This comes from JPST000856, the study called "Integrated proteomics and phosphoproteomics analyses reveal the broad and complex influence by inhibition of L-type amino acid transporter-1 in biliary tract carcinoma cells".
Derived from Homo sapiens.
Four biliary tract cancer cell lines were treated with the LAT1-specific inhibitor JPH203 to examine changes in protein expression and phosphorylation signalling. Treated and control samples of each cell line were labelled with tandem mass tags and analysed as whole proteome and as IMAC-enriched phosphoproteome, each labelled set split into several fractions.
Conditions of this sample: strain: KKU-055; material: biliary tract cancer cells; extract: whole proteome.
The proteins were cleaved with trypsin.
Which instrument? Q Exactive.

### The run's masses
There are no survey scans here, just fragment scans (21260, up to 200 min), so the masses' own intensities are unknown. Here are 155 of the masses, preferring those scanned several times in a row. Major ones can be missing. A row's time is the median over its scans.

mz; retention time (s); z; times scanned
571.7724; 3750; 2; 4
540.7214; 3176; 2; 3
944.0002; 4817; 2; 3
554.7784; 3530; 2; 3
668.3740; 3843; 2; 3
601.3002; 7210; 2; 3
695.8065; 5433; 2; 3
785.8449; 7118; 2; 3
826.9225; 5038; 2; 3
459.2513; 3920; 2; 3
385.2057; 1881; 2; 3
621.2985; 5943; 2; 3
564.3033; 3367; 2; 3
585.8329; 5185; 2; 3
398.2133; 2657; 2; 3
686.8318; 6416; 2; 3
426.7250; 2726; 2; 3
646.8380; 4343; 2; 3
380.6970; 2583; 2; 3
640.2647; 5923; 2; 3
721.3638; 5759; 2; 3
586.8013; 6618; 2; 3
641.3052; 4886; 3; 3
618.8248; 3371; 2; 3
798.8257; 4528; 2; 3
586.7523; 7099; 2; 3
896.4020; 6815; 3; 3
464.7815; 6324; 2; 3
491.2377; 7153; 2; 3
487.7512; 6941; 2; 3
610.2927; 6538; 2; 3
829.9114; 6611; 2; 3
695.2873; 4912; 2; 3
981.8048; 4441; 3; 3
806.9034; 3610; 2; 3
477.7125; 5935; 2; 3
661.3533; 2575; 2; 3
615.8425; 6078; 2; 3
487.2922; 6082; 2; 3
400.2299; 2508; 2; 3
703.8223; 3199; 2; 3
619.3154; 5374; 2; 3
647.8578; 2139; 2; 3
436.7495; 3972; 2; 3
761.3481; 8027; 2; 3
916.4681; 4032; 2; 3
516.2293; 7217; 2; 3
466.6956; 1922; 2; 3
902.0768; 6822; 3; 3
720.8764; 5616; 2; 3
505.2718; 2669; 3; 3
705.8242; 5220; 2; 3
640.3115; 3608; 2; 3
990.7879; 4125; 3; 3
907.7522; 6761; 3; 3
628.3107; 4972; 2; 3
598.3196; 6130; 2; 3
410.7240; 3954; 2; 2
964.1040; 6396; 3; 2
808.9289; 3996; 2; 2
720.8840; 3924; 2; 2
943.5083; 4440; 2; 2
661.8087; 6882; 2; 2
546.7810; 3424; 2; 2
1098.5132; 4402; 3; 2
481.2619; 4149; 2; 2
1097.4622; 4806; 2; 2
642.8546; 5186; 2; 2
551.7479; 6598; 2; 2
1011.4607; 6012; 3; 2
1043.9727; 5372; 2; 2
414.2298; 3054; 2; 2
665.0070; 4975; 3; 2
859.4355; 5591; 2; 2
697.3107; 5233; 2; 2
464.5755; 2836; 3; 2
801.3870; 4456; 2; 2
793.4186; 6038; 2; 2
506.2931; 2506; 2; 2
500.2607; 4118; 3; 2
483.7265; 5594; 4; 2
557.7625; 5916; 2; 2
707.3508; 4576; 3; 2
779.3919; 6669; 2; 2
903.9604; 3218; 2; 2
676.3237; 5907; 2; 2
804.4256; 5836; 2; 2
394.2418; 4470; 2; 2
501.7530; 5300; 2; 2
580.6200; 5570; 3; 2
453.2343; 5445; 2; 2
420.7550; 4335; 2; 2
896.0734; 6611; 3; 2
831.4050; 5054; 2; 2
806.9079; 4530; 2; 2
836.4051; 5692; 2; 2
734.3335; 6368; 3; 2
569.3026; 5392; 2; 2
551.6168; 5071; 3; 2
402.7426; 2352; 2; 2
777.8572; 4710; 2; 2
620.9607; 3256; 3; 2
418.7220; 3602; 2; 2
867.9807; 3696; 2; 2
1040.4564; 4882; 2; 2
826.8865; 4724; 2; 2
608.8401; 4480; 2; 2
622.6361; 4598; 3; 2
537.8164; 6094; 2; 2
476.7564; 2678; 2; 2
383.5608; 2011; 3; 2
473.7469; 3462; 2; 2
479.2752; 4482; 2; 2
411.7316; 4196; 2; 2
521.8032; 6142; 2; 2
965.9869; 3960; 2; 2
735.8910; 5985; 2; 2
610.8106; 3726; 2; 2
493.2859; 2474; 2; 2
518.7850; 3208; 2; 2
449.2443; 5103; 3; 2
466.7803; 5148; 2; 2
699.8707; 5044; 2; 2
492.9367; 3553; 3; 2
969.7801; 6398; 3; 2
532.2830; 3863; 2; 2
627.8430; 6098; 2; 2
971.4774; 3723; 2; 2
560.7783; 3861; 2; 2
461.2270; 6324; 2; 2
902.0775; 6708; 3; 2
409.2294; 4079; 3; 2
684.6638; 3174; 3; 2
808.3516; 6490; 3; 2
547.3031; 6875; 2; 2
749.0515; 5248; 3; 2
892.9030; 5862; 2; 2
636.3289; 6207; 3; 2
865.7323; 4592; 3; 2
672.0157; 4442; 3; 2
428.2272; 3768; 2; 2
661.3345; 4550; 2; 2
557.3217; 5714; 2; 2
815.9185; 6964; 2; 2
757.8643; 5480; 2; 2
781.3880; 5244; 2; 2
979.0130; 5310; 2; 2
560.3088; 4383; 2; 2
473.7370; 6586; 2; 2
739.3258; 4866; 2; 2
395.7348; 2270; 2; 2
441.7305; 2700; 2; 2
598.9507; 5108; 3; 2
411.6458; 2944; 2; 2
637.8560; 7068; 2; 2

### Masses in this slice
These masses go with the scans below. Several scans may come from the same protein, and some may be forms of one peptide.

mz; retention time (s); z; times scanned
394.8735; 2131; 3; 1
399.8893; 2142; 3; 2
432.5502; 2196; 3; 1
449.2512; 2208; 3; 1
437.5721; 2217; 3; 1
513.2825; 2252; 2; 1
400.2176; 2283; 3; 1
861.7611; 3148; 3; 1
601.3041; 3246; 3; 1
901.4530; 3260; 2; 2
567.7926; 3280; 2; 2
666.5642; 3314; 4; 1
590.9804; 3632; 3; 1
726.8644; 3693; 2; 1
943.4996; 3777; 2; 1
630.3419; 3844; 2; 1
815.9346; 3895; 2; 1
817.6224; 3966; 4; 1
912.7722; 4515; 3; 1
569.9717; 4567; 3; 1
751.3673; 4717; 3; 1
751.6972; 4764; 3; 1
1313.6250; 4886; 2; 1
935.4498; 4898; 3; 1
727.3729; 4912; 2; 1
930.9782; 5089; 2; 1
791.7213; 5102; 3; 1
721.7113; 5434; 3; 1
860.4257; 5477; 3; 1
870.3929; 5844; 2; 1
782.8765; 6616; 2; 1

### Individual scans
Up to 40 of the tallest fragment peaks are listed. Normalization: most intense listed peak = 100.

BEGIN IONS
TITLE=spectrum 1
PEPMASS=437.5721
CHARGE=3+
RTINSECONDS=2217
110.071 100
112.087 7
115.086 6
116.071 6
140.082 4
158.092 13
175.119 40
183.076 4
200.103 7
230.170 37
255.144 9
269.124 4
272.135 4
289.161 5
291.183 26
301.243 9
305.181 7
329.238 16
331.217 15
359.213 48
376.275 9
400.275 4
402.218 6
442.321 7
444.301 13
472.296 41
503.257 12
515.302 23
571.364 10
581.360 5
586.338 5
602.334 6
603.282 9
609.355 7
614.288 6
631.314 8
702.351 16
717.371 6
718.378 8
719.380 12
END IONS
Interpreted peaks:
175.119 y1 +R
503.257 y4 +AQE
631.314 y5 +Q
702.351 y6 +A
359.213 b1 +[+229.1629]-E
472.296 b2 +L
609.355 b3 +H
305.181 b3(2+)
158.092 y1-NH3
614.288 y5-NH3
331.217 a1
444.301 a2
581.360 a3
200.103 internal-AQ
110.071 imm. H
112.087 imm. R-NH3
230.170 intact tag
Peptide matches:
* [+229.1629]-ELHAQAQER [99%]

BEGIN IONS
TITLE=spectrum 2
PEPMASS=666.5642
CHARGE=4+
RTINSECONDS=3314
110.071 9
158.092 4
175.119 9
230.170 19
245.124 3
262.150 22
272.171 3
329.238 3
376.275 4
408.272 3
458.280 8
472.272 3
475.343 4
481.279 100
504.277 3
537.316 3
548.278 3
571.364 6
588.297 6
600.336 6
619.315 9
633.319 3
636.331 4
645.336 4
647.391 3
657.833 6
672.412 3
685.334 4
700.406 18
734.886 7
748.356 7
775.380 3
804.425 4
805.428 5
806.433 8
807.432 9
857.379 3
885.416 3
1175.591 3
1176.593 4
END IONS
Interpreted peaks:
175.119 y1 +R
548.278 y5
619.315 y6 +A
748.356 y7 +E
885.416 y8 +H
408.272 b3(2+) +[+229.1629]-K[+229.1629]VE
537.316 b5(2+) +EE
158.092 y1-NH3
600.336 b7-H3PO4(2+)
734.886 b10-H3PO4(2+)
110.071 imm. H
230.170 intact tag
Peptide matches:
* [+229.1629]-K[+229.1629]VEEEGS[+79.9663]PGDPDHEASTQGR [90%]

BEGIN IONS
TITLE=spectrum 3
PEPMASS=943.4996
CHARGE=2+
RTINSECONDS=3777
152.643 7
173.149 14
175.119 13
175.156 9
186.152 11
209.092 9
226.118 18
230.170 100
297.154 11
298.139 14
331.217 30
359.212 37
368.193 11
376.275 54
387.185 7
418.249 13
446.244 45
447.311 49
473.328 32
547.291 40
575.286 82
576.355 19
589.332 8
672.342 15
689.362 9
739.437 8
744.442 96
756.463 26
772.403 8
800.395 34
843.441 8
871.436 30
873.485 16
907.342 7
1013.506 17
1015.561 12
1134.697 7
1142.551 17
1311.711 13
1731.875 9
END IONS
Interpreted peaks:
376.275 y1 +K[+229.1629]
447.311 y2 +A
576.355 y3 +E
744.442 y5 +PA
873.485 y6 +E
1015.561 y8 +AA
1311.711 y11 +PQA
359.212 b1 +[+229.1629]-E
446.244 b2 +S
575.286 b3 +E
672.342 b4 +P
800.395 b5 +Q
871.436 b6 +A
1013.506 b8 +AA
1142.551 b9 +E
331.217 a1
418.249 a2
547.291 a3
772.403 a5
843.441 a6
226.118 internal-PQ
297.154 internal-PQA
298.139 internal-AEP
368.193 internal-PQAA
230.170 intact tag
Peptide matches:
* [+229.1629]-ESEPQAAAEPAEAK[+229.1629] [99%]

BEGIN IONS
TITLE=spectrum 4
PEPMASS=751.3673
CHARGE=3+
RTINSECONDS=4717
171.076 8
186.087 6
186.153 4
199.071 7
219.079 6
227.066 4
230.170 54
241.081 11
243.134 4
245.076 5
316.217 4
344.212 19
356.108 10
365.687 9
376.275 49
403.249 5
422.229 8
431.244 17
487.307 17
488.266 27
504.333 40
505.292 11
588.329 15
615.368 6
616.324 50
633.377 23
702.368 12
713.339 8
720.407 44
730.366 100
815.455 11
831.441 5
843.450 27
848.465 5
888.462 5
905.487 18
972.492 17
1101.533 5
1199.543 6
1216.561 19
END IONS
Interpreted peaks:
376.275 y1 +K[+229.1629]
504.333 y2 +Q
633.377 y3 +E
720.407 y4 +S
848.465 y5 +Q
905.487 y6 +G
344.212 b1 +[+229.1629]-N
431.244 b2 +S
488.266 b3 +G
616.324 b4 +Q
730.366 b5 +N
843.450 b6 +L
972.492 b7 +E
1101.533 b8 +E
1216.561 b9 +D
487.307 y2-NH3
615.368 y3-H2O
831.441 y5-NH3
888.462 y6-NH3
713.339 b5-NH3
1199.543 b9-NH3
316.217 a1
403.249 a2
588.329 a4
702.368 a5
815.455 a6
186.087 internal-GQ
227.066 internal-ED-H2O
243.134 internal-LE
245.076 internal-ED
230.170 intact tag
Peptide matches:
* [+229.1629]-NSGQNLEEDMGQSEQK[+229.1629] [99%]

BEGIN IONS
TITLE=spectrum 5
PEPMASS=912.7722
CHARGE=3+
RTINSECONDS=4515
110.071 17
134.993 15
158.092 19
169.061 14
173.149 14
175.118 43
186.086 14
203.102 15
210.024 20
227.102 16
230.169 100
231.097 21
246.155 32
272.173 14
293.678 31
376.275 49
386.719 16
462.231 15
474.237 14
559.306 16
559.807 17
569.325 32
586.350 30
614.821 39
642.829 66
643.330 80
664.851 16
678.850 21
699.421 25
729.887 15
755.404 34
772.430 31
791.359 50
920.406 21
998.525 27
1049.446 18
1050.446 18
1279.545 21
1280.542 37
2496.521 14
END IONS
Interpreted peaks: no ion series assigned
Peptide matches: none found

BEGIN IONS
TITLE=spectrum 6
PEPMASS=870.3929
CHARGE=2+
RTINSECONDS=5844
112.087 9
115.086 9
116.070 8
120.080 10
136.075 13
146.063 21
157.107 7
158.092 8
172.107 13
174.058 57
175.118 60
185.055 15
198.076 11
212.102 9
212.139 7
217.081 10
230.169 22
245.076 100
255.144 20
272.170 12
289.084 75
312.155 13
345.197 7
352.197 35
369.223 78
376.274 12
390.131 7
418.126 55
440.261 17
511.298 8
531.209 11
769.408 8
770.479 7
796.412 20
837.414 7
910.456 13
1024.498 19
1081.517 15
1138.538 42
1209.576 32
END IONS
Interpreted peaks:
175.118 y1 +R
272.170 y2 +P
369.223 y3 +P
440.261 y4 +A
511.298 y5 +A
796.412 y8 +PGM
910.456 y10 +GG
1024.498 y12 +GG
1081.517 y13 +G
1138.538 y14 +G
1209.576 y15 +A
174.058 b1 +[+42.0106]-M
289.084 b2 +D
418.126 b3 +E
531.209 b4 +L
157.107 y1-H2O
158.092 y1-NH3
255.144 y2-NH3
352.197 y3-NH3
146.063 a1
390.131 a3
212.102 internal-GGP
217.081 internal-DE-CO
245.076 internal-DE
112.087 imm. R-NH3
Peptide matches:
* [+42.0106]-MDELAGGGGGGPGMAAPPR [99%]

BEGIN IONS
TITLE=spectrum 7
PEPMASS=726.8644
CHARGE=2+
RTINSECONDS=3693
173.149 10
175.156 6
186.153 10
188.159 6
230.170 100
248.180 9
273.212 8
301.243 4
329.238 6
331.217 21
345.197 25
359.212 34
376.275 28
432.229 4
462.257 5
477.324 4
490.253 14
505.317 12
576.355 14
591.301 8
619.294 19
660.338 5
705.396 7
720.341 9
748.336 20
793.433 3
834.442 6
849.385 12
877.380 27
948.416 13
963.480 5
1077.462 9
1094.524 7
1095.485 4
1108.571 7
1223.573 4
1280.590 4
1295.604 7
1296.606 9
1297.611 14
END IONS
Interpreted peaks:
376.275 y1 +K[+229.1629]
505.317 y2 +E
576.355 y3 +A
705.396 y4 +E
834.442 y5 +E
963.480 y6 +E
1094.524 y7 +M
359.212 b1 +[+229.1629]-E
490.253 b2 +M
619.294 b3 +E
748.336 b4 +E
877.380 b5 +E
948.416 b6 +A
1077.462 b7 +E
331.217 a1
462.257 a2
591.301 a3
720.341 a4
849.385 a5
230.170 intact tag
Peptide matches:
* [+229.1629]-EMEEEAEK[+229.1629] [90%]

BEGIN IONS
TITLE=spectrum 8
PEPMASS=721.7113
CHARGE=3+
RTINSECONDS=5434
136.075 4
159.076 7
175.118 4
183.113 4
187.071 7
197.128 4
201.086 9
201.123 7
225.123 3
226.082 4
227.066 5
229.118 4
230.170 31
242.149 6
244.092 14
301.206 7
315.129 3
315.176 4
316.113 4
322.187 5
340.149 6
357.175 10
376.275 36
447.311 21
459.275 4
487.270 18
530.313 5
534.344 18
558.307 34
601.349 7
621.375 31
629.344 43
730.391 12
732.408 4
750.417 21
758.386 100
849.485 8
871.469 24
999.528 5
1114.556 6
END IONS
Interpreted peaks:
376.275 y1 +K[+229.1629]
447.311 y2 +A
534.344 y3 +S
621.375 y4 +S
750.417 y5 +E
849.485 y6 +V
301.206 b1 +[+229.1629]-A
487.270 b3 +GE
558.307 b4 +A
629.344 b5 +A
758.386 b6 +E
871.469 b7 +L
999.528 b8 +Q
1114.556 b9 +D
732.408 y5-H2O
459.275 a3
530.313 a4
601.349 a5
730.391 a6
159.076 internal-SA
187.071 internal-GE
201.086 internal-EA
201.123 internal-EV-CO
229.118 internal-EV
242.149 internal-LQ
244.092 internal-QD
315.129 internal-QDA
316.113 internal-DAE
357.175 internal-LQD
230.170 intact tag
Peptide matches:
* [+229.1629]-AGEAAELQDAEVESSAK[+229.1629] [99%]

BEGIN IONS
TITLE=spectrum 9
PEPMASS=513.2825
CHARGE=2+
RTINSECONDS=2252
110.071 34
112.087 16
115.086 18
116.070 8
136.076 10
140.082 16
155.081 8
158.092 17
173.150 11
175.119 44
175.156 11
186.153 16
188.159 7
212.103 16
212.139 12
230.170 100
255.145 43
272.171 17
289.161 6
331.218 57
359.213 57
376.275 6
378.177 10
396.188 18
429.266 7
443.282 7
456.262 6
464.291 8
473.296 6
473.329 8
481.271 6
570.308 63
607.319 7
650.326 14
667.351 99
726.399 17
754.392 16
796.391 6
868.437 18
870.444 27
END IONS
Interpreted peaks:
175.119 y1 +R
272.171 y2 +P
359.213 b1 +[+229.1629]-E
456.262 b2 +P
570.308 b4 +GG
754.392 b6 +PS
158.092 y1-NH3
255.145 y2-NH3
650.326 y7-NH3
331.218 a1
726.399 a6
155.081 internal-PG
212.103 internal-PGG
396.188 internal-PGGPS
112.087 imm. R-NH3
230.170 intact tag
Peptide matches:
* [+229.1629]-EPGGPSPR [99%]

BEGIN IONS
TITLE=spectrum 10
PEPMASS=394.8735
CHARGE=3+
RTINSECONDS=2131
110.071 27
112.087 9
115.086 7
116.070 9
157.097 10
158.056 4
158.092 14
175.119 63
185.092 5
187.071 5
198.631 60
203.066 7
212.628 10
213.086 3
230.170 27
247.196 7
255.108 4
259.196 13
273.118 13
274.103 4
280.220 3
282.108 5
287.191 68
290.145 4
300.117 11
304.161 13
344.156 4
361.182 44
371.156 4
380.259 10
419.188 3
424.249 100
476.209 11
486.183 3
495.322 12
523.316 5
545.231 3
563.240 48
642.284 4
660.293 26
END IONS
Interpreted peaks:
175.119 y1 +R
290.145 y2 +D
361.182 y3 +A
476.209 y4 +D
563.240 y5 +S
660.293 y6 +P
287.191 b1 +[+229.1629]-G
424.249 b2 +H
212.628 b2(2+)
523.316 b3 +V
158.092 y1-NH3
273.118 y2-NH3
344.156 y3-NH3
545.231 y5-H2O
642.284 y6-H2O
259.196 a1
495.322 a3
157.097 internal-PS-CO
185.092 internal-PS
187.071 internal-DA
203.066 internal-SD
274.103 internal-SDA
282.108 internal-PSD-H2O
300.117 internal-PSD
371.156 internal-PSDA
486.183 internal-PSDAD
110.071 imm. H
112.087 imm. R-NH3
230.170 intact tag
Peptide matches:
* [+229.1629]-GHVPSDADR [99%]

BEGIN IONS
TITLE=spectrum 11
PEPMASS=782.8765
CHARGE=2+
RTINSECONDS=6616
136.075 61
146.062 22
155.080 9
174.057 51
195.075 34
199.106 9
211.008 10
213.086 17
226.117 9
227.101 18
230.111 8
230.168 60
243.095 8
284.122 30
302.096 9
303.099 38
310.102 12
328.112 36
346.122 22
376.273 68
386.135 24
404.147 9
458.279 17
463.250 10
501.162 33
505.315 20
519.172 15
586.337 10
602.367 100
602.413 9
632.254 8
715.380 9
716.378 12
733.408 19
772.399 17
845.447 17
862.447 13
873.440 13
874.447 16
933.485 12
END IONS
Interpreted peaks:
376.273 y1 +K[+229.1629]
505.315 y2 +E
602.367 y3 +P
733.408 y4 +M
862.447 y5 +E
933.485 y6 +A
174.057 b1 +[+42.0106]-M
303.099 b2 +E
404.147 b3 +T
519.172 b4 +D
632.254 b5 +L
716.378 y4-NH3
386.135 b3-H2O
501.162 b4-H2O
146.062 a1
199.106 internal-PE-CO
227.101 internal-PE
328.112 internal-ETD-H2O
346.122 internal-ETD
230.168 intact tag
Peptide matches:
* [+42.0106]-METDLAEMPEK[+229.1629] [99%]

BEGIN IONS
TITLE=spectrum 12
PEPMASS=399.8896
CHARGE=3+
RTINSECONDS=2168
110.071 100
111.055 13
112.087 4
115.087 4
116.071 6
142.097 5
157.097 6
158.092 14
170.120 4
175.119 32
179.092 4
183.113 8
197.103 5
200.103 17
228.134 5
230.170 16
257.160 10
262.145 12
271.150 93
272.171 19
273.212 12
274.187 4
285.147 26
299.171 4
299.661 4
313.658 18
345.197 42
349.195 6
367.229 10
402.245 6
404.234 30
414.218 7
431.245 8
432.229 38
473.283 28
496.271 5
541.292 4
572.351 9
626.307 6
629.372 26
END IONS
Interpreted peaks:
175.119 y1 +R
274.187 y2 +V
402.245 y3 +Q
473.283 y4 +A
572.351 y5 +V
629.372 y6 +G
345.197 b1 +[+229.1629]-D
432.229 b2 +S
285.147 b3(2+) +H
626.307 b4 +G
313.658 b4(2+)
158.092 y1-NH3
257.160 y2-NH3
414.218 b2-H2O
404.234 a2
541.292 a3
157.097 internal-GV
200.103 internal-AQ
228.134 internal-QV
299.171 internal-VAQ
110.071 imm. H
112.087 imm. R-NH3
230.170 intact tag
Peptide matches:
* [+229.1629]-DSHGVAQVR [99%]

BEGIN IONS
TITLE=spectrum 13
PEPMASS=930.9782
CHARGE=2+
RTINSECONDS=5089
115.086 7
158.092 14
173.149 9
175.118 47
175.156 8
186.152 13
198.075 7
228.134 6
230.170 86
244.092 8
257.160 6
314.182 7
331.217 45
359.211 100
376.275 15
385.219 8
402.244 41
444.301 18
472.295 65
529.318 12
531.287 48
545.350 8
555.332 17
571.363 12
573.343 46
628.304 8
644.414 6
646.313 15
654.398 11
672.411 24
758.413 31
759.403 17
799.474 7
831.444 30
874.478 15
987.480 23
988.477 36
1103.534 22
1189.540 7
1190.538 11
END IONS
Interpreted peaks:
175.118 y1 +R
402.244 y4 +AGV
531.287 y5 +E
758.413 y7 +IN
987.480 y9 +ND
1189.540 y11 +SN[+0.9840]
359.211 b1 +[+229.1629]-E
472.295 b2 +L
573.343 b3 +T
672.411 b4 +V
1103.534 b8
158.092 y1-NH3
257.160 y2-NH3
314.182 y3-NH3
385.219 y4-NH3
628.304 y6-NH3
555.332 b3-H2O
654.398 b4-H2O
331.217 a1
444.301 a2
545.350 a3
644.414 a4
228.134 internal-IN
244.092 internal-NE
230.170 intact tag
Peptide matches:
* [+229.1629]-ELTVSN[+0.9840]NDINEAGVR [98%]

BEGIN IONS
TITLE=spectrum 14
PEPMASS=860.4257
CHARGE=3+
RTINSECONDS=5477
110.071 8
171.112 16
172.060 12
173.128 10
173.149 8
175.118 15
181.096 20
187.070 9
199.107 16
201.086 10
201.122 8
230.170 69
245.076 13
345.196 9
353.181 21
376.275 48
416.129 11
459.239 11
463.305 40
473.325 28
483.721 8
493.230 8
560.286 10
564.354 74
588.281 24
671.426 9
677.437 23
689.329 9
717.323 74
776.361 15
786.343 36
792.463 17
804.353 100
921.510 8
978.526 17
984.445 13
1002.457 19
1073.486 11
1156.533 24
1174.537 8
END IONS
Interpreted peaks: no ion series assigned
Peptide matches: unknown

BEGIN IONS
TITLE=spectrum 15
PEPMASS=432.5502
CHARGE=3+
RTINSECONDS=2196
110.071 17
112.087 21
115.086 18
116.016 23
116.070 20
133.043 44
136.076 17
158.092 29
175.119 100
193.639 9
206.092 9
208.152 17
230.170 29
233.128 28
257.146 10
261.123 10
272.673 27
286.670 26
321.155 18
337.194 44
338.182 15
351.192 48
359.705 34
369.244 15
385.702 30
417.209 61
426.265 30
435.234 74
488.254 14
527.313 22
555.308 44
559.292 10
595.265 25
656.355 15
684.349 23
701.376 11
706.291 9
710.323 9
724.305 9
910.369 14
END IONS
Interpreted peaks:
175.119 y1 +R
338.182 y2 +Y
435.234 y3 +P
595.265 y4 +C[+57.0215]
724.305 y5 +E
910.369 y7 +GE
193.639 b1(2+) +[+229.1629]-R
286.670 b3(2+) +GE
701.376 b4 +E
351.192 b4(2+)
158.092 y1-NH3
321.155 y2-NH3
706.291 y5-H2O
426.265 b2-NH3
555.308 b3-NH3
684.349 b4-NH3
233.128 internal-PY-CO
261.123 internal-PY
112.087 imm. R-NH3
133.043 imm. C(cam)
136.076 imm. Y
230.170 intact tag
Peptide matches:
* [+229.1629]-RGEEC[+57.0215]PYR [99%]

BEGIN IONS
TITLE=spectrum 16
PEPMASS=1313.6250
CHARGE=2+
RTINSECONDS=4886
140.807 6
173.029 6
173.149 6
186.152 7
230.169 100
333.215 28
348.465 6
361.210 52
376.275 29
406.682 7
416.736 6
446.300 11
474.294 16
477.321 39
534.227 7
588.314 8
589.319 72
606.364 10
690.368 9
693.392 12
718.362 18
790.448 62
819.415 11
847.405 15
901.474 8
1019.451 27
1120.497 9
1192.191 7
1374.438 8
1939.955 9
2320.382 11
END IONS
Interpreted peaks:
376.275 y1 +K[+229.1629]
477.321 y2 +T
606.364 y3 +E
693.392 y4 +S
790.448 y5 +P
361.210 b1 +[+229.1629]-M
474.294 b2 +L
589.319 b3 +D
718.362 b4 +E
847.405 b5 +E
1019.451 b7 +GD
1120.497 b8 +T
901.474 y6-NH3
333.215 a1
446.300 a2
690.368 a4
230.169 intact tag
Peptide matches:
* [+229.1629]-MLDEEGDTQTEETQPSETK[+229.1629] [99%]

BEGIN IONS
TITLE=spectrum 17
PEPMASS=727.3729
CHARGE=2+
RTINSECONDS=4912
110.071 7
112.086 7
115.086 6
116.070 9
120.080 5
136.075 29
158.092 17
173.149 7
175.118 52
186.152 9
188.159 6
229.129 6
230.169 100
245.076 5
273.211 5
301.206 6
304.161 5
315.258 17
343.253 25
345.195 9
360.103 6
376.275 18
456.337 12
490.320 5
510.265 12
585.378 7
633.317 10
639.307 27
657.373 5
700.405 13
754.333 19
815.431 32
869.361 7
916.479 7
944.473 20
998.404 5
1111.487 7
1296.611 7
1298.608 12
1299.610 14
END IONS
Interpreted peaks:
175.118 y1 +R
510.265 y4 +YTA
639.307 y5 +E
754.333 y6 +N[+0.9840]
869.361 y7 +D
998.404 y8 +E
1111.487 y9 +I
343.253 b1 +[+229.1629]-L
456.337 b2 +I
585.378 b3 +E
700.405 b4 +D
815.431 b5 +N[+0.9840]
944.473 b6 +E
158.092 y1-NH3
229.129 y2-NH3
315.258 a1
916.479 a6
245.076 internal-ED
360.103 internal-EDN[+0.9840]
112.086 imm. R-NH3
136.075 imm. Y
230.169 intact tag
Peptide matches:
* [+229.1629]-LIEDN[+0.9840]EYTAR [99%]

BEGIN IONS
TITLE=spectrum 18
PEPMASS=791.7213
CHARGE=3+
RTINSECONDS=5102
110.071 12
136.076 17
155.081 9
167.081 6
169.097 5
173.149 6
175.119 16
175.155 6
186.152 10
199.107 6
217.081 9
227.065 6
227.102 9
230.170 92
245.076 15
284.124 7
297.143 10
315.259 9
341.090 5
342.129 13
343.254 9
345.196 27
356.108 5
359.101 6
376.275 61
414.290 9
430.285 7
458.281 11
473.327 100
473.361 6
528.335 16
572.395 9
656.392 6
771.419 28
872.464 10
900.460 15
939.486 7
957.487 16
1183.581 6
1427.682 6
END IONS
Interpreted peaks:
376.275 y1 +K[+229.1629]
473.327 y2 +P
572.395 y3 +V
343.254 b1 +[+229.1629]-L
414.290 b2 +A
528.335 b3 +N
656.392 b4 +Q
771.419 b5 +D
900.460 b6 +E
957.487 b7 +G
1183.581 b9 +PE
315.259 a1
872.464 a6
155.081 internal-GP
199.107 internal-PE-CO
217.081 internal-DE-CO
227.065 internal-DE-H2O
227.102 internal-PE
245.076 internal-DE
284.124 internal-EGP
342.129 internal-PED
230.170 intact tag
Peptide matches:
* [+229.1629]-LANQDEGPEDEEDEVPK[+229.1629] as its M+1 isotope [99%]

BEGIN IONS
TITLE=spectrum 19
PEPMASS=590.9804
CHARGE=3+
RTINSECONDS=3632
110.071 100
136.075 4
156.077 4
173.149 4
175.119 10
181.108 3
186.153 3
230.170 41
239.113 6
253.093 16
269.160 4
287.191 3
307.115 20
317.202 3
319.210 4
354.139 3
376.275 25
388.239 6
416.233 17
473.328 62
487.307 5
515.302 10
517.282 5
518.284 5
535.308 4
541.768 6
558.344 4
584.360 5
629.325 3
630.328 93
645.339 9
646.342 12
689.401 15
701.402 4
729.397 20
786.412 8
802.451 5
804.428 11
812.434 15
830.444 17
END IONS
Interpreted peaks:
376.275 y1 +K[+229.1629]
473.328 y2 +P
689.401 y4 +SE
804.428 y5 +D
287.191 b1 +[+229.1629]-G
416.233 b2 +E
515.302 b3 +V
630.328 b4 +D
729.397 b5 +V
830.444 b6 +T
541.768 b8(2+) +HD
584.360 y3-H2O
786.412 y5-H2O
812.434 b6-H2O
388.239 a2
487.307 a3
701.402 a5
802.451 a6
239.113 internal-TH
253.093 internal-HD
354.139 internal-THD
110.071 imm. H
230.170 intact tag
Peptide matches:
* [+229.1629]-GEVDVTHDSEPK[+229.1629] [99%]

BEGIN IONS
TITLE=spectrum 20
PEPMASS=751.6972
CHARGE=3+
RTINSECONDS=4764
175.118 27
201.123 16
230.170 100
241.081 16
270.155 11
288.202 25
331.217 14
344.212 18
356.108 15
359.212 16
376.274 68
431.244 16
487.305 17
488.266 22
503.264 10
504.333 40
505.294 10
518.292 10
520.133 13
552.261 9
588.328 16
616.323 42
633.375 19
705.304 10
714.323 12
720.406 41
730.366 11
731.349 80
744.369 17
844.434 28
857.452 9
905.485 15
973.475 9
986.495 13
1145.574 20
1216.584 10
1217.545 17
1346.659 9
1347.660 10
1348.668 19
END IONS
Relative to scan 4, this peptide measures about 0.99 Da heavier. Recurring here: that scan's b2, b3, b4, y1, y2, y3, y4 and y6. Moved by the same mass: that scan's b5 to 731.349, b6 to 844.434, b7 to 973.475, b9 to 1217.545.
Interpreted peaks:
376.274 y1 +K[+229.1629]
504.333 y2 +Q
633.375 y3 +E
720.406 y4 +S
905.485 y6 +GQ
344.212 b1 +[+229.1629]-N
431.244 b2 +S
488.266 b3 +G
616.323 b4 +Q
731.349 b5 +N[+0.9840]
844.434 b6 +L
973.475 b7 +E
1217.545 b9 +ED
487.305 y2-NH3
714.323 b5-NH3
588.328 a4
230.170 intact tag
Peptide matches:
* [+229.1629]-NSGQN[+0.9840]LEEDMGQSEQK[+229.1629] [99%]

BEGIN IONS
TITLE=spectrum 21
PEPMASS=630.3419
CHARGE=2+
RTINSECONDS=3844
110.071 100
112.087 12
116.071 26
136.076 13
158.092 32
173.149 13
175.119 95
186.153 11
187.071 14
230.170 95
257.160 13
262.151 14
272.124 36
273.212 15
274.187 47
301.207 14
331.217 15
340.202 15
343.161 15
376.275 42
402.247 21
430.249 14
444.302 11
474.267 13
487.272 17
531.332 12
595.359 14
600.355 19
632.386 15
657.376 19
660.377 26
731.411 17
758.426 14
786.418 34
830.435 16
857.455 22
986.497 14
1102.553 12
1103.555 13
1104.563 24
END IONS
Interpreted peaks:
175.119 y1 +R
274.187 y2 +V
474.267 y4 +AE
830.435 y8
301.207 b1 +[+229.1629]-A
430.249 b2 +E
487.272 b3 +G
600.355 b4 +L
657.376 b5 +G
786.418 b6 +E
857.455 b7 +A
986.497 b8 +E
158.092 y1-NH3
257.160 y2-NH3
273.212 a1
758.426 a6
187.071 internal-EG
112.087 imm. R-NH3
230.170 intact tag
Peptide matches:
* [+229.1629]-AEGLGEAEVR [99%]

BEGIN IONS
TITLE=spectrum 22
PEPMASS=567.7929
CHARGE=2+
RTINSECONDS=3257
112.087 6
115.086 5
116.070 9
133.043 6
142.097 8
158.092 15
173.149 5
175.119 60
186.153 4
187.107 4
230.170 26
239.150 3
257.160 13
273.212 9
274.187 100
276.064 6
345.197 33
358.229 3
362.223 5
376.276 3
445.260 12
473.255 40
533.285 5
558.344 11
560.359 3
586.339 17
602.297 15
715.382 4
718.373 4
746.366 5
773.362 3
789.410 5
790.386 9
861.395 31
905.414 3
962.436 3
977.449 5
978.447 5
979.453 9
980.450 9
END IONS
Interpreted peaks:
175.119 y1 +R
274.187 y2 +V
790.386 y6
345.197 b1 +[+229.1629]-D
473.255 b2 +Q
586.339 b3 +I
746.366 b4 +C[+57.0215]
861.395 b5 +D
158.092 y1-NH3
257.160 y2-NH3
773.362 y6-NH3
445.260 a2
558.344 a3
718.373 a4
276.064 internal-C[+57.0215]D
112.087 imm. R-NH3
133.043 imm. C(cam)
230.170 intact tag
Peptide matches:
* [+229.1629]-DQIC[+57.0215]DVR [99%]

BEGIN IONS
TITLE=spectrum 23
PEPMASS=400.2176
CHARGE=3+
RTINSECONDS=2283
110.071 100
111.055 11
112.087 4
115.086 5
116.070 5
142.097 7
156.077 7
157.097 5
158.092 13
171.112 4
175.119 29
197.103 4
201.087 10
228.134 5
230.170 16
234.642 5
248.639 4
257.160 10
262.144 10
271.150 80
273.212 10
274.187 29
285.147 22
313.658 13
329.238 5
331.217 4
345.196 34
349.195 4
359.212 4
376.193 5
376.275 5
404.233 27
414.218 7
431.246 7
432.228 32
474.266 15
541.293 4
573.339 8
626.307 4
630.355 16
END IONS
Relative to scan 12, the neutral mass is about 0.98 Da heavier. Recurring here: that scan's b1, b2, b3(2+), b4, b4(2+), y1 and y2. Shifted by that mass: that scan's y4 to 474.266, y5 to 573.339, y6 to 630.355.
Interpreted peaks:
175.119 y1 +R
274.187 y2 +V
474.266 y4 +AQ[+0.9840]
573.339 y5 +V
630.355 y6 +G
345.196 b1 +[+229.1629]-D
432.228 b2 +S
285.147 b3(2+) +H
626.307 b4 +G
313.658 b4(2+)
158.092 y1-NH3
257.160 y2-NH3
414.218 b2-H2O
404.233 a2
541.293 a3
157.097 internal-GV
171.112 internal-VA
201.087 internal-AQ[+0.9840]
228.134 internal-GVA
110.071 imm. H
112.087 imm. R-NH3
230.170 intact tag
Peptide matches:
* [+229.1629]-DSHGVAQ[+0.9840]VR [98%]

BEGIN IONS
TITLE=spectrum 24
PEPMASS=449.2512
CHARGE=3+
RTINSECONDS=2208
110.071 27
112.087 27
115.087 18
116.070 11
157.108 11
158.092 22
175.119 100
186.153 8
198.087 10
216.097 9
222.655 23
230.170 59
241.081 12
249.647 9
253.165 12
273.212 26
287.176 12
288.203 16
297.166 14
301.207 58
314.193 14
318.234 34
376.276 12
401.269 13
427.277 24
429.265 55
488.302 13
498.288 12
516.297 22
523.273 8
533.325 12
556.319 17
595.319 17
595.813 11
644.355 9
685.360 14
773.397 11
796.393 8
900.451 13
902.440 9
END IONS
Interpreted peaks:
175.119 y1 +R
222.655 y3(2+) +IR
287.176 y4(2+) +E
523.273 y8(2+)
301.207 b1 +[+229.1629]-A
429.265 b2 +Q
516.297 b3 +S
644.355 b4 +Q
773.397 b5 +E
902.440 b6 +E
157.108 y1-H2O
158.092 y1-NH3
314.193 y2-NH3
427.277 y3-NH3
556.319 y4-NH3
685.360 y5-NH3
900.451 y7-NH3
498.288 b3-H2O
273.212 a1
401.269 a2
488.302 a3
198.087 internal-QS-H2O
216.097 internal-QS
112.087 imm. R-NH3
230.170 intact tag
Peptide matches:
* [+229.1629]-AQSQEEIRR [99%]

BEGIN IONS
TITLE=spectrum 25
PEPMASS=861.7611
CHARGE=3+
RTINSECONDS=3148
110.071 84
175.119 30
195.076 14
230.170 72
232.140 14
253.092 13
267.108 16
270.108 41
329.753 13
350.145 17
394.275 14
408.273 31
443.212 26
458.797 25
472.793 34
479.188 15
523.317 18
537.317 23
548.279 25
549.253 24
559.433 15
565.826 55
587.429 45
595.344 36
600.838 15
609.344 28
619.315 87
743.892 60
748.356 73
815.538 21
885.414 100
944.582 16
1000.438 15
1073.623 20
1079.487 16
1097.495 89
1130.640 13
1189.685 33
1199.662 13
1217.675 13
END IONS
Relative to scan 2, this peptide measures about 79.97 Da lighter. The peaks in common include that scan's b3(2+), b5(2+), y1, y5, y6, y7 and y8.
Interpreted peaks:
175.119 y1 +R
232.140 y2 +G
548.279 y5 +STQ
619.315 y6 +A
748.356 y7 +E
885.414 y8 +H
443.212 y8(2+)
1000.438 y9 +D
1097.495 y10 +P
549.253 y10(2+)
587.429 b1 +[+229.1629]-K[+229.1629]
815.538 b3 +VE
408.273 b3(2+)
944.582 b4 +E
472.793 b4(2+)
1073.623 b5 +E
537.317 b5(2+)
1130.640 b6 +G
565.826 b6(2+)
1217.675 b7 +S
609.344 b7(2+)
743.892 b10(2+) +PGD
1079.487 y10-H2O
1199.662 b7-H2O
559.433 a1
1189.685 a7
253.092 internal-DH
267.108 internal-HE
270.108 internal-PGD
350.145 internal-PDH
479.188 internal-PDHE
110.071 imm. H
230.170 intact tag
Peptide matches:
* [+229.1629]-K[+229.1629]VEEEGSPGDPDHEASTQGR [99%]

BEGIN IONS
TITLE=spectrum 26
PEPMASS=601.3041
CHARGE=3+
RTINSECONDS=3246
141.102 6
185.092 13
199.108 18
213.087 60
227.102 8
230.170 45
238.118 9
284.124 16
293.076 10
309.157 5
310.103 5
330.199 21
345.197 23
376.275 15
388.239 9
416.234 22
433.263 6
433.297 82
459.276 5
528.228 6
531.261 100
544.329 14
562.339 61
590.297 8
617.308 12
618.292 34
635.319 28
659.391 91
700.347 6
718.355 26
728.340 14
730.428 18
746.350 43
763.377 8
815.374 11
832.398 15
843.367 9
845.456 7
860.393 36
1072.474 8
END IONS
Interpreted peaks:
376.275 y1 +K[+229.1629]
433.297 y2 +G
562.339 y3 +E
659.391 y4 +P
330.199 y4(2+)
730.428 y5 +A
845.456 y6 +D
345.197 b1 +[+229.1629]-D
416.234 b2 +A
531.261 b3 +D
618.292 b4 +S
746.350 b5 +Q
860.393 b6 +N
1072.474 b8 +PD
544.329 y3-H2O
728.340 b5-H2O
843.367 b6-NH3
388.239 a2
590.297 a4
718.355 a5
832.398 a6
185.092 internal-PD-CO
199.108 internal-PE-CO
213.087 internal-PD
227.102 internal-PE
284.124 internal-PDA
230.170 intact tag
Peptide matches:
* [+229.1629]-DADSQNPDAPEGK[+229.1629] [99%]

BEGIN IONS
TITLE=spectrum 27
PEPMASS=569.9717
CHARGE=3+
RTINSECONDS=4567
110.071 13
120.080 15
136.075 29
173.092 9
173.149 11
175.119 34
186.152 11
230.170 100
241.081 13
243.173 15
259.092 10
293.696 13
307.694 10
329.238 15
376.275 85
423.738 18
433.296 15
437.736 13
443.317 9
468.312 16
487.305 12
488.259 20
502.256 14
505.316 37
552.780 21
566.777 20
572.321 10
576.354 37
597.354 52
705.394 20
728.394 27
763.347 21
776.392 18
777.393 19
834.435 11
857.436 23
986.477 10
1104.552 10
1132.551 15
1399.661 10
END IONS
Against scan 7, the neutral mass is about 255.18 Da heavier. Recurring here: scan 7's y1, y2, y3, y4 and y5. Moved by the same mass: that scan's b5 to 1132.551 (b7 here).
Interpreted peaks:
376.275 y1 +K[+229.1629]
505.316 y2 +E
576.354 y3 +A
705.394 y4 +E
834.435 y5 +E
329.238 b1 +[+229.1629]-V
243.173 b2(2+) +R
307.694 b3(2+) +E
437.736 b5(2+) +ME
502.256 b6(2+) +E
1132.551 b7 +E
566.777 b7(2+)
487.305 y2-H2O
468.312 b2-NH3
597.354 b3-NH3
728.394 b4-NH3
857.436 b5-NH3
986.477 b6-NH3
1104.552 a7
241.081 internal-EE-H2O
259.092 internal-EE
230.170 intact tag
Peptide matches:
* [+229.1629]-VREMEEEAEK[+229.1629] [99%]

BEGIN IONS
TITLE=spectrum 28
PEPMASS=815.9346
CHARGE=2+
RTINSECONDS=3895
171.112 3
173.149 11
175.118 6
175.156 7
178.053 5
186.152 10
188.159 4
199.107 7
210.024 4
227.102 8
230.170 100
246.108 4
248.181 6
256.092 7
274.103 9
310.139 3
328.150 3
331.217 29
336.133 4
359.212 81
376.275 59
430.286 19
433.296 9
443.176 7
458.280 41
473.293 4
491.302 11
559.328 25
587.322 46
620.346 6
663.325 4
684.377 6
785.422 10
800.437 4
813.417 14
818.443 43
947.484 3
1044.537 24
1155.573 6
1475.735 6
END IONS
Interpreted peaks:
376.275 y1 +K[+229.1629]
491.302 y2 +D
620.346 y3 +E
818.443 y5 +PT
947.484 y6 +E
1044.537 y7 +P
359.212 b1 +[+229.1629]-E
458.280 b2 +V
587.322 b3 +E
684.377 b4 +P
813.417 b5 +E
473.293 y2-H2O
800.437 y5-H2O
1155.573 y8-H2O
331.217 a1
430.286 a2
559.328 a3
785.422 a5
171.112 internal-PT-CO
199.107 internal-PT
227.102 internal-EP
310.139 internal-EPT-H2O
328.150 internal-EPT
443.176 internal-PTED
230.170 intact tag
Peptide matches:
* [+229.1629]-EVEPEPTEDK[+229.1629] [99%]

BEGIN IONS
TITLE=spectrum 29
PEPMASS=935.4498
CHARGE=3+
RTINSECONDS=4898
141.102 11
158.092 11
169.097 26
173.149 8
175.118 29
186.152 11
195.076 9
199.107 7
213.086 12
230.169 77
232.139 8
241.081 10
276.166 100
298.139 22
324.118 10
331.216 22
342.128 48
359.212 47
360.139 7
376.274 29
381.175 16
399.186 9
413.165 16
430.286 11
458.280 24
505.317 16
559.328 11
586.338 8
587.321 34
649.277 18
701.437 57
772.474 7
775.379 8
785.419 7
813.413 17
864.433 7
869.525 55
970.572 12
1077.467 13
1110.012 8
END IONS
Relative to scan 28, the neutral mass is about 1173.47 Da heavier. The peaks in common include scan 28's b1, b2, b3 and b5.
Interpreted peaks:
175.118 y1 +R
276.166 y2 +T
649.277 y5 +EED
1077.467 y9
775.379 y11(2+) +K[+229.1629]D
359.212 b1 +[+229.1629]-E
458.280 b2 +V
587.321 b3 +E
813.413 b5 +PE
864.433 b11(2+)
158.092 y1-NH3
331.216 a1
430.286 a2
559.328 a3
785.419 a5
199.107 internal-PT
230.169 intact tag
Peptide matches:
* [+229.1629]-EVEPEPTEDK[+229.1629]DLEADEEDTR [90%]

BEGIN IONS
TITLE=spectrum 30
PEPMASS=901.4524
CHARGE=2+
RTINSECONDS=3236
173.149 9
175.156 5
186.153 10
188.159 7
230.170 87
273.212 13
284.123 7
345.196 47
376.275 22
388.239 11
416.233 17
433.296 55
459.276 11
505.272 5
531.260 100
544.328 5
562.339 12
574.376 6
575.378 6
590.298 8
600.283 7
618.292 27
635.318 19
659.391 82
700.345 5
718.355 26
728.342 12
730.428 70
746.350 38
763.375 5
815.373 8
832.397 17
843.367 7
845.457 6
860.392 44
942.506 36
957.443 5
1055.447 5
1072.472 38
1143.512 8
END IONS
Same neutral mass as scan 26, in a different charge state and at about the same time. Shared peaks include that scan's b6, b8, y1, y2, y3, y4, y5 and y6.
Interpreted peaks:
376.275 y1 +K[+229.1629]
433.296 y2 +G
562.339 y3 +E
659.391 y4 +P
730.428 y5 +A
845.457 y6 +D
942.506 y7 +P
345.196 b1 +[+229.1629]-D
416.233 b2 +A
531.260 b3 +D
618.292 b4 +S
746.350 b5 +Q
860.392 b6 +N
957.443 b7 +P
1072.472 b8 +D
1143.512 b9 +A
544.328 y3-H2O
600.283 b4-H2O
728.342 b5-H2O
843.367 b6-NH3
1055.447 b8-NH3
388.239 a2
590.298 a4
718.355 a5
832.397 a6
284.123 internal-PDA
230.170 intact tag
Peptide matches:
* [+229.1629]-DADSQNPDAPEGK[+229.1629] [99%]

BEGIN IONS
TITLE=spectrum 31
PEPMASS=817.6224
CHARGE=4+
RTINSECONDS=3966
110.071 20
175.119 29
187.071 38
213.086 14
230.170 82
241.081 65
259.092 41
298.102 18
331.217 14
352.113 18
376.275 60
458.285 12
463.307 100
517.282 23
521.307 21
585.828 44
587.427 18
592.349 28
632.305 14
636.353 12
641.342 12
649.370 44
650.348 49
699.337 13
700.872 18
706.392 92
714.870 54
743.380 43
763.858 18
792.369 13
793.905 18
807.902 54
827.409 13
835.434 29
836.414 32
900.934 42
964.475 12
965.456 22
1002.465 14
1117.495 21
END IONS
Interpreted peaks: no ion series assigned
Peptide matches: unassigned

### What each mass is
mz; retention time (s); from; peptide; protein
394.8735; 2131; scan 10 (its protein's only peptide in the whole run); [+229.1629]-GHVPSDADR; LGALS8 (rests on one peptide)
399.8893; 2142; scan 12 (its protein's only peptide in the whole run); [+229.1629]-DSHGVAQVR; RPS13 (rests on one peptide)
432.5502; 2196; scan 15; [+229.1629]-RGEEC[+57.0215]PYR; RBM22
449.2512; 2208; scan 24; [+229.1629]-AQSQEEIRR; PCNT
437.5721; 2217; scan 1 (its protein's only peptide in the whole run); [+229.1629]-ELHAQAQER; IQCB1 (rests on one peptide)
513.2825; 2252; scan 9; [+229.1629]-EPGGPSPR; PFAS
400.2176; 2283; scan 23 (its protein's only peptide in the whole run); [+229.1629]-DSHGVAQ[+0.9840]VR; RPS13 (rests on one peptide)
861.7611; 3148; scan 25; [+229.1629]-K[+229.1629]VEEEGSPGDPDHEASTQGR; OGFR
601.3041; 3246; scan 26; [+229.1629]-DADSQNPDAPEGK[+229.1629]; COPA
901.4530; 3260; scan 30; [+229.1629]-DADSQNPDAPEGK[+229.1629]; COPA
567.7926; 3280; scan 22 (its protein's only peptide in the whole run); [+229.1629]-DQIC[+57.0215]DVR; CIP2A (rests on one peptide)
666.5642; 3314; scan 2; [+229.1629]-K[+229.1629]VEEEGS[+79.9663]PGDPDHEASTQGR; OGFR
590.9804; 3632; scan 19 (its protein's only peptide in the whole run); [+229.1629]-GEVDVTHDSEPK[+229.1629]; NUDT15 (rests on one peptide)
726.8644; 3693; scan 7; [+229.1629]-EMEEEAEK[+229.1629]; PABPN1 (or a close relative)
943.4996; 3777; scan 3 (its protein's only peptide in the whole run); [+229.1629]-ESEPQAAAEPAEAK[+229.1629]; BASP1 (rests on one peptide)
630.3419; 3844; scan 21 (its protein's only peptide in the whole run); [+229.1629]-AEGLGEAEVR; WDR81 (rests on one peptide)
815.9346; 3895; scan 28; [+229.1629]-EVEPEPTEDK[+229.1629]; EIF2S2
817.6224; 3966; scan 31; unknown; -
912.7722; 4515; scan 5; unknown; -
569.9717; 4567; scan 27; [+229.1629]-VREMEEEAEK[+229.1629]; PABPN1 (or a close relative)
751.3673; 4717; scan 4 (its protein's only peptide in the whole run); [+229.1629]-NSGQNLEEDMGQSEQK[+229.1629]; GRPEL1 (rests on one peptide)
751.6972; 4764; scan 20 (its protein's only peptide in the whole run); [+229.1629]-NSGQN[+0.9840]LEEDMGQSEQK[+229.1629]; GRPEL1 (rests on one peptide)
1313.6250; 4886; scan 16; [+229.1629]-MLDEEGDTQTEETQPSETK[+229.1629]; EIF2S2
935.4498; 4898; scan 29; [+229.1629]-EVEPEPTEDK[+229.1629]DLEADEEDTR; EIF2S2
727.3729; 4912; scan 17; [+229.1629]-LIEDN[+0.9840]EYTAR; YES1 (or a close relative)
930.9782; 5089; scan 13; [+229.1629]-ELTVSN[+0.9840]NDINEAGVR; RNH1
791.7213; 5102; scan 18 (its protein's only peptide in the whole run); [+229.1629]-LANQDEGPEDEEDEVPK[+229.1629] as its M+1 isotope; CC2D1A (rests on one peptide)
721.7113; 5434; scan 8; [+229.1629]-AGEAAELQDAEVESSAK[+229.1629]; OGFR
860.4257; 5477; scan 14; unknown; -
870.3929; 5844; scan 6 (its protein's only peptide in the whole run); [+42.0106]-MDELAGGGGGGPGMAAPPR; STRN3 (rests on one peptide)
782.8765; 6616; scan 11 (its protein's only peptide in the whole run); [+42.0106]-METDLAEMPEK[+229.1629]; ZNF286A (or a close relative) (rests on one peptide)

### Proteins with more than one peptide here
- Scans 2, 8 and 25: 2 peptides of Opioid growth factor receptor (OGFR, Q9NZT2). These scans cover residues 309-328 and 657-673 of its 677 residues.
- Scans 7 and 27: 2 peptides of Polyadenylate-binding protein 2 (PABPN1, Q86U42). These scans cover residues 126-135 of its 306 residues. Each could also come from a close relative.
- Scans 16, 28 and 29: 3 peptides of Eukaryotic translation initiation factor 2 subunit 2 (EIF2S2, P20042). These scans cover residues 24-62 of its 333 residues.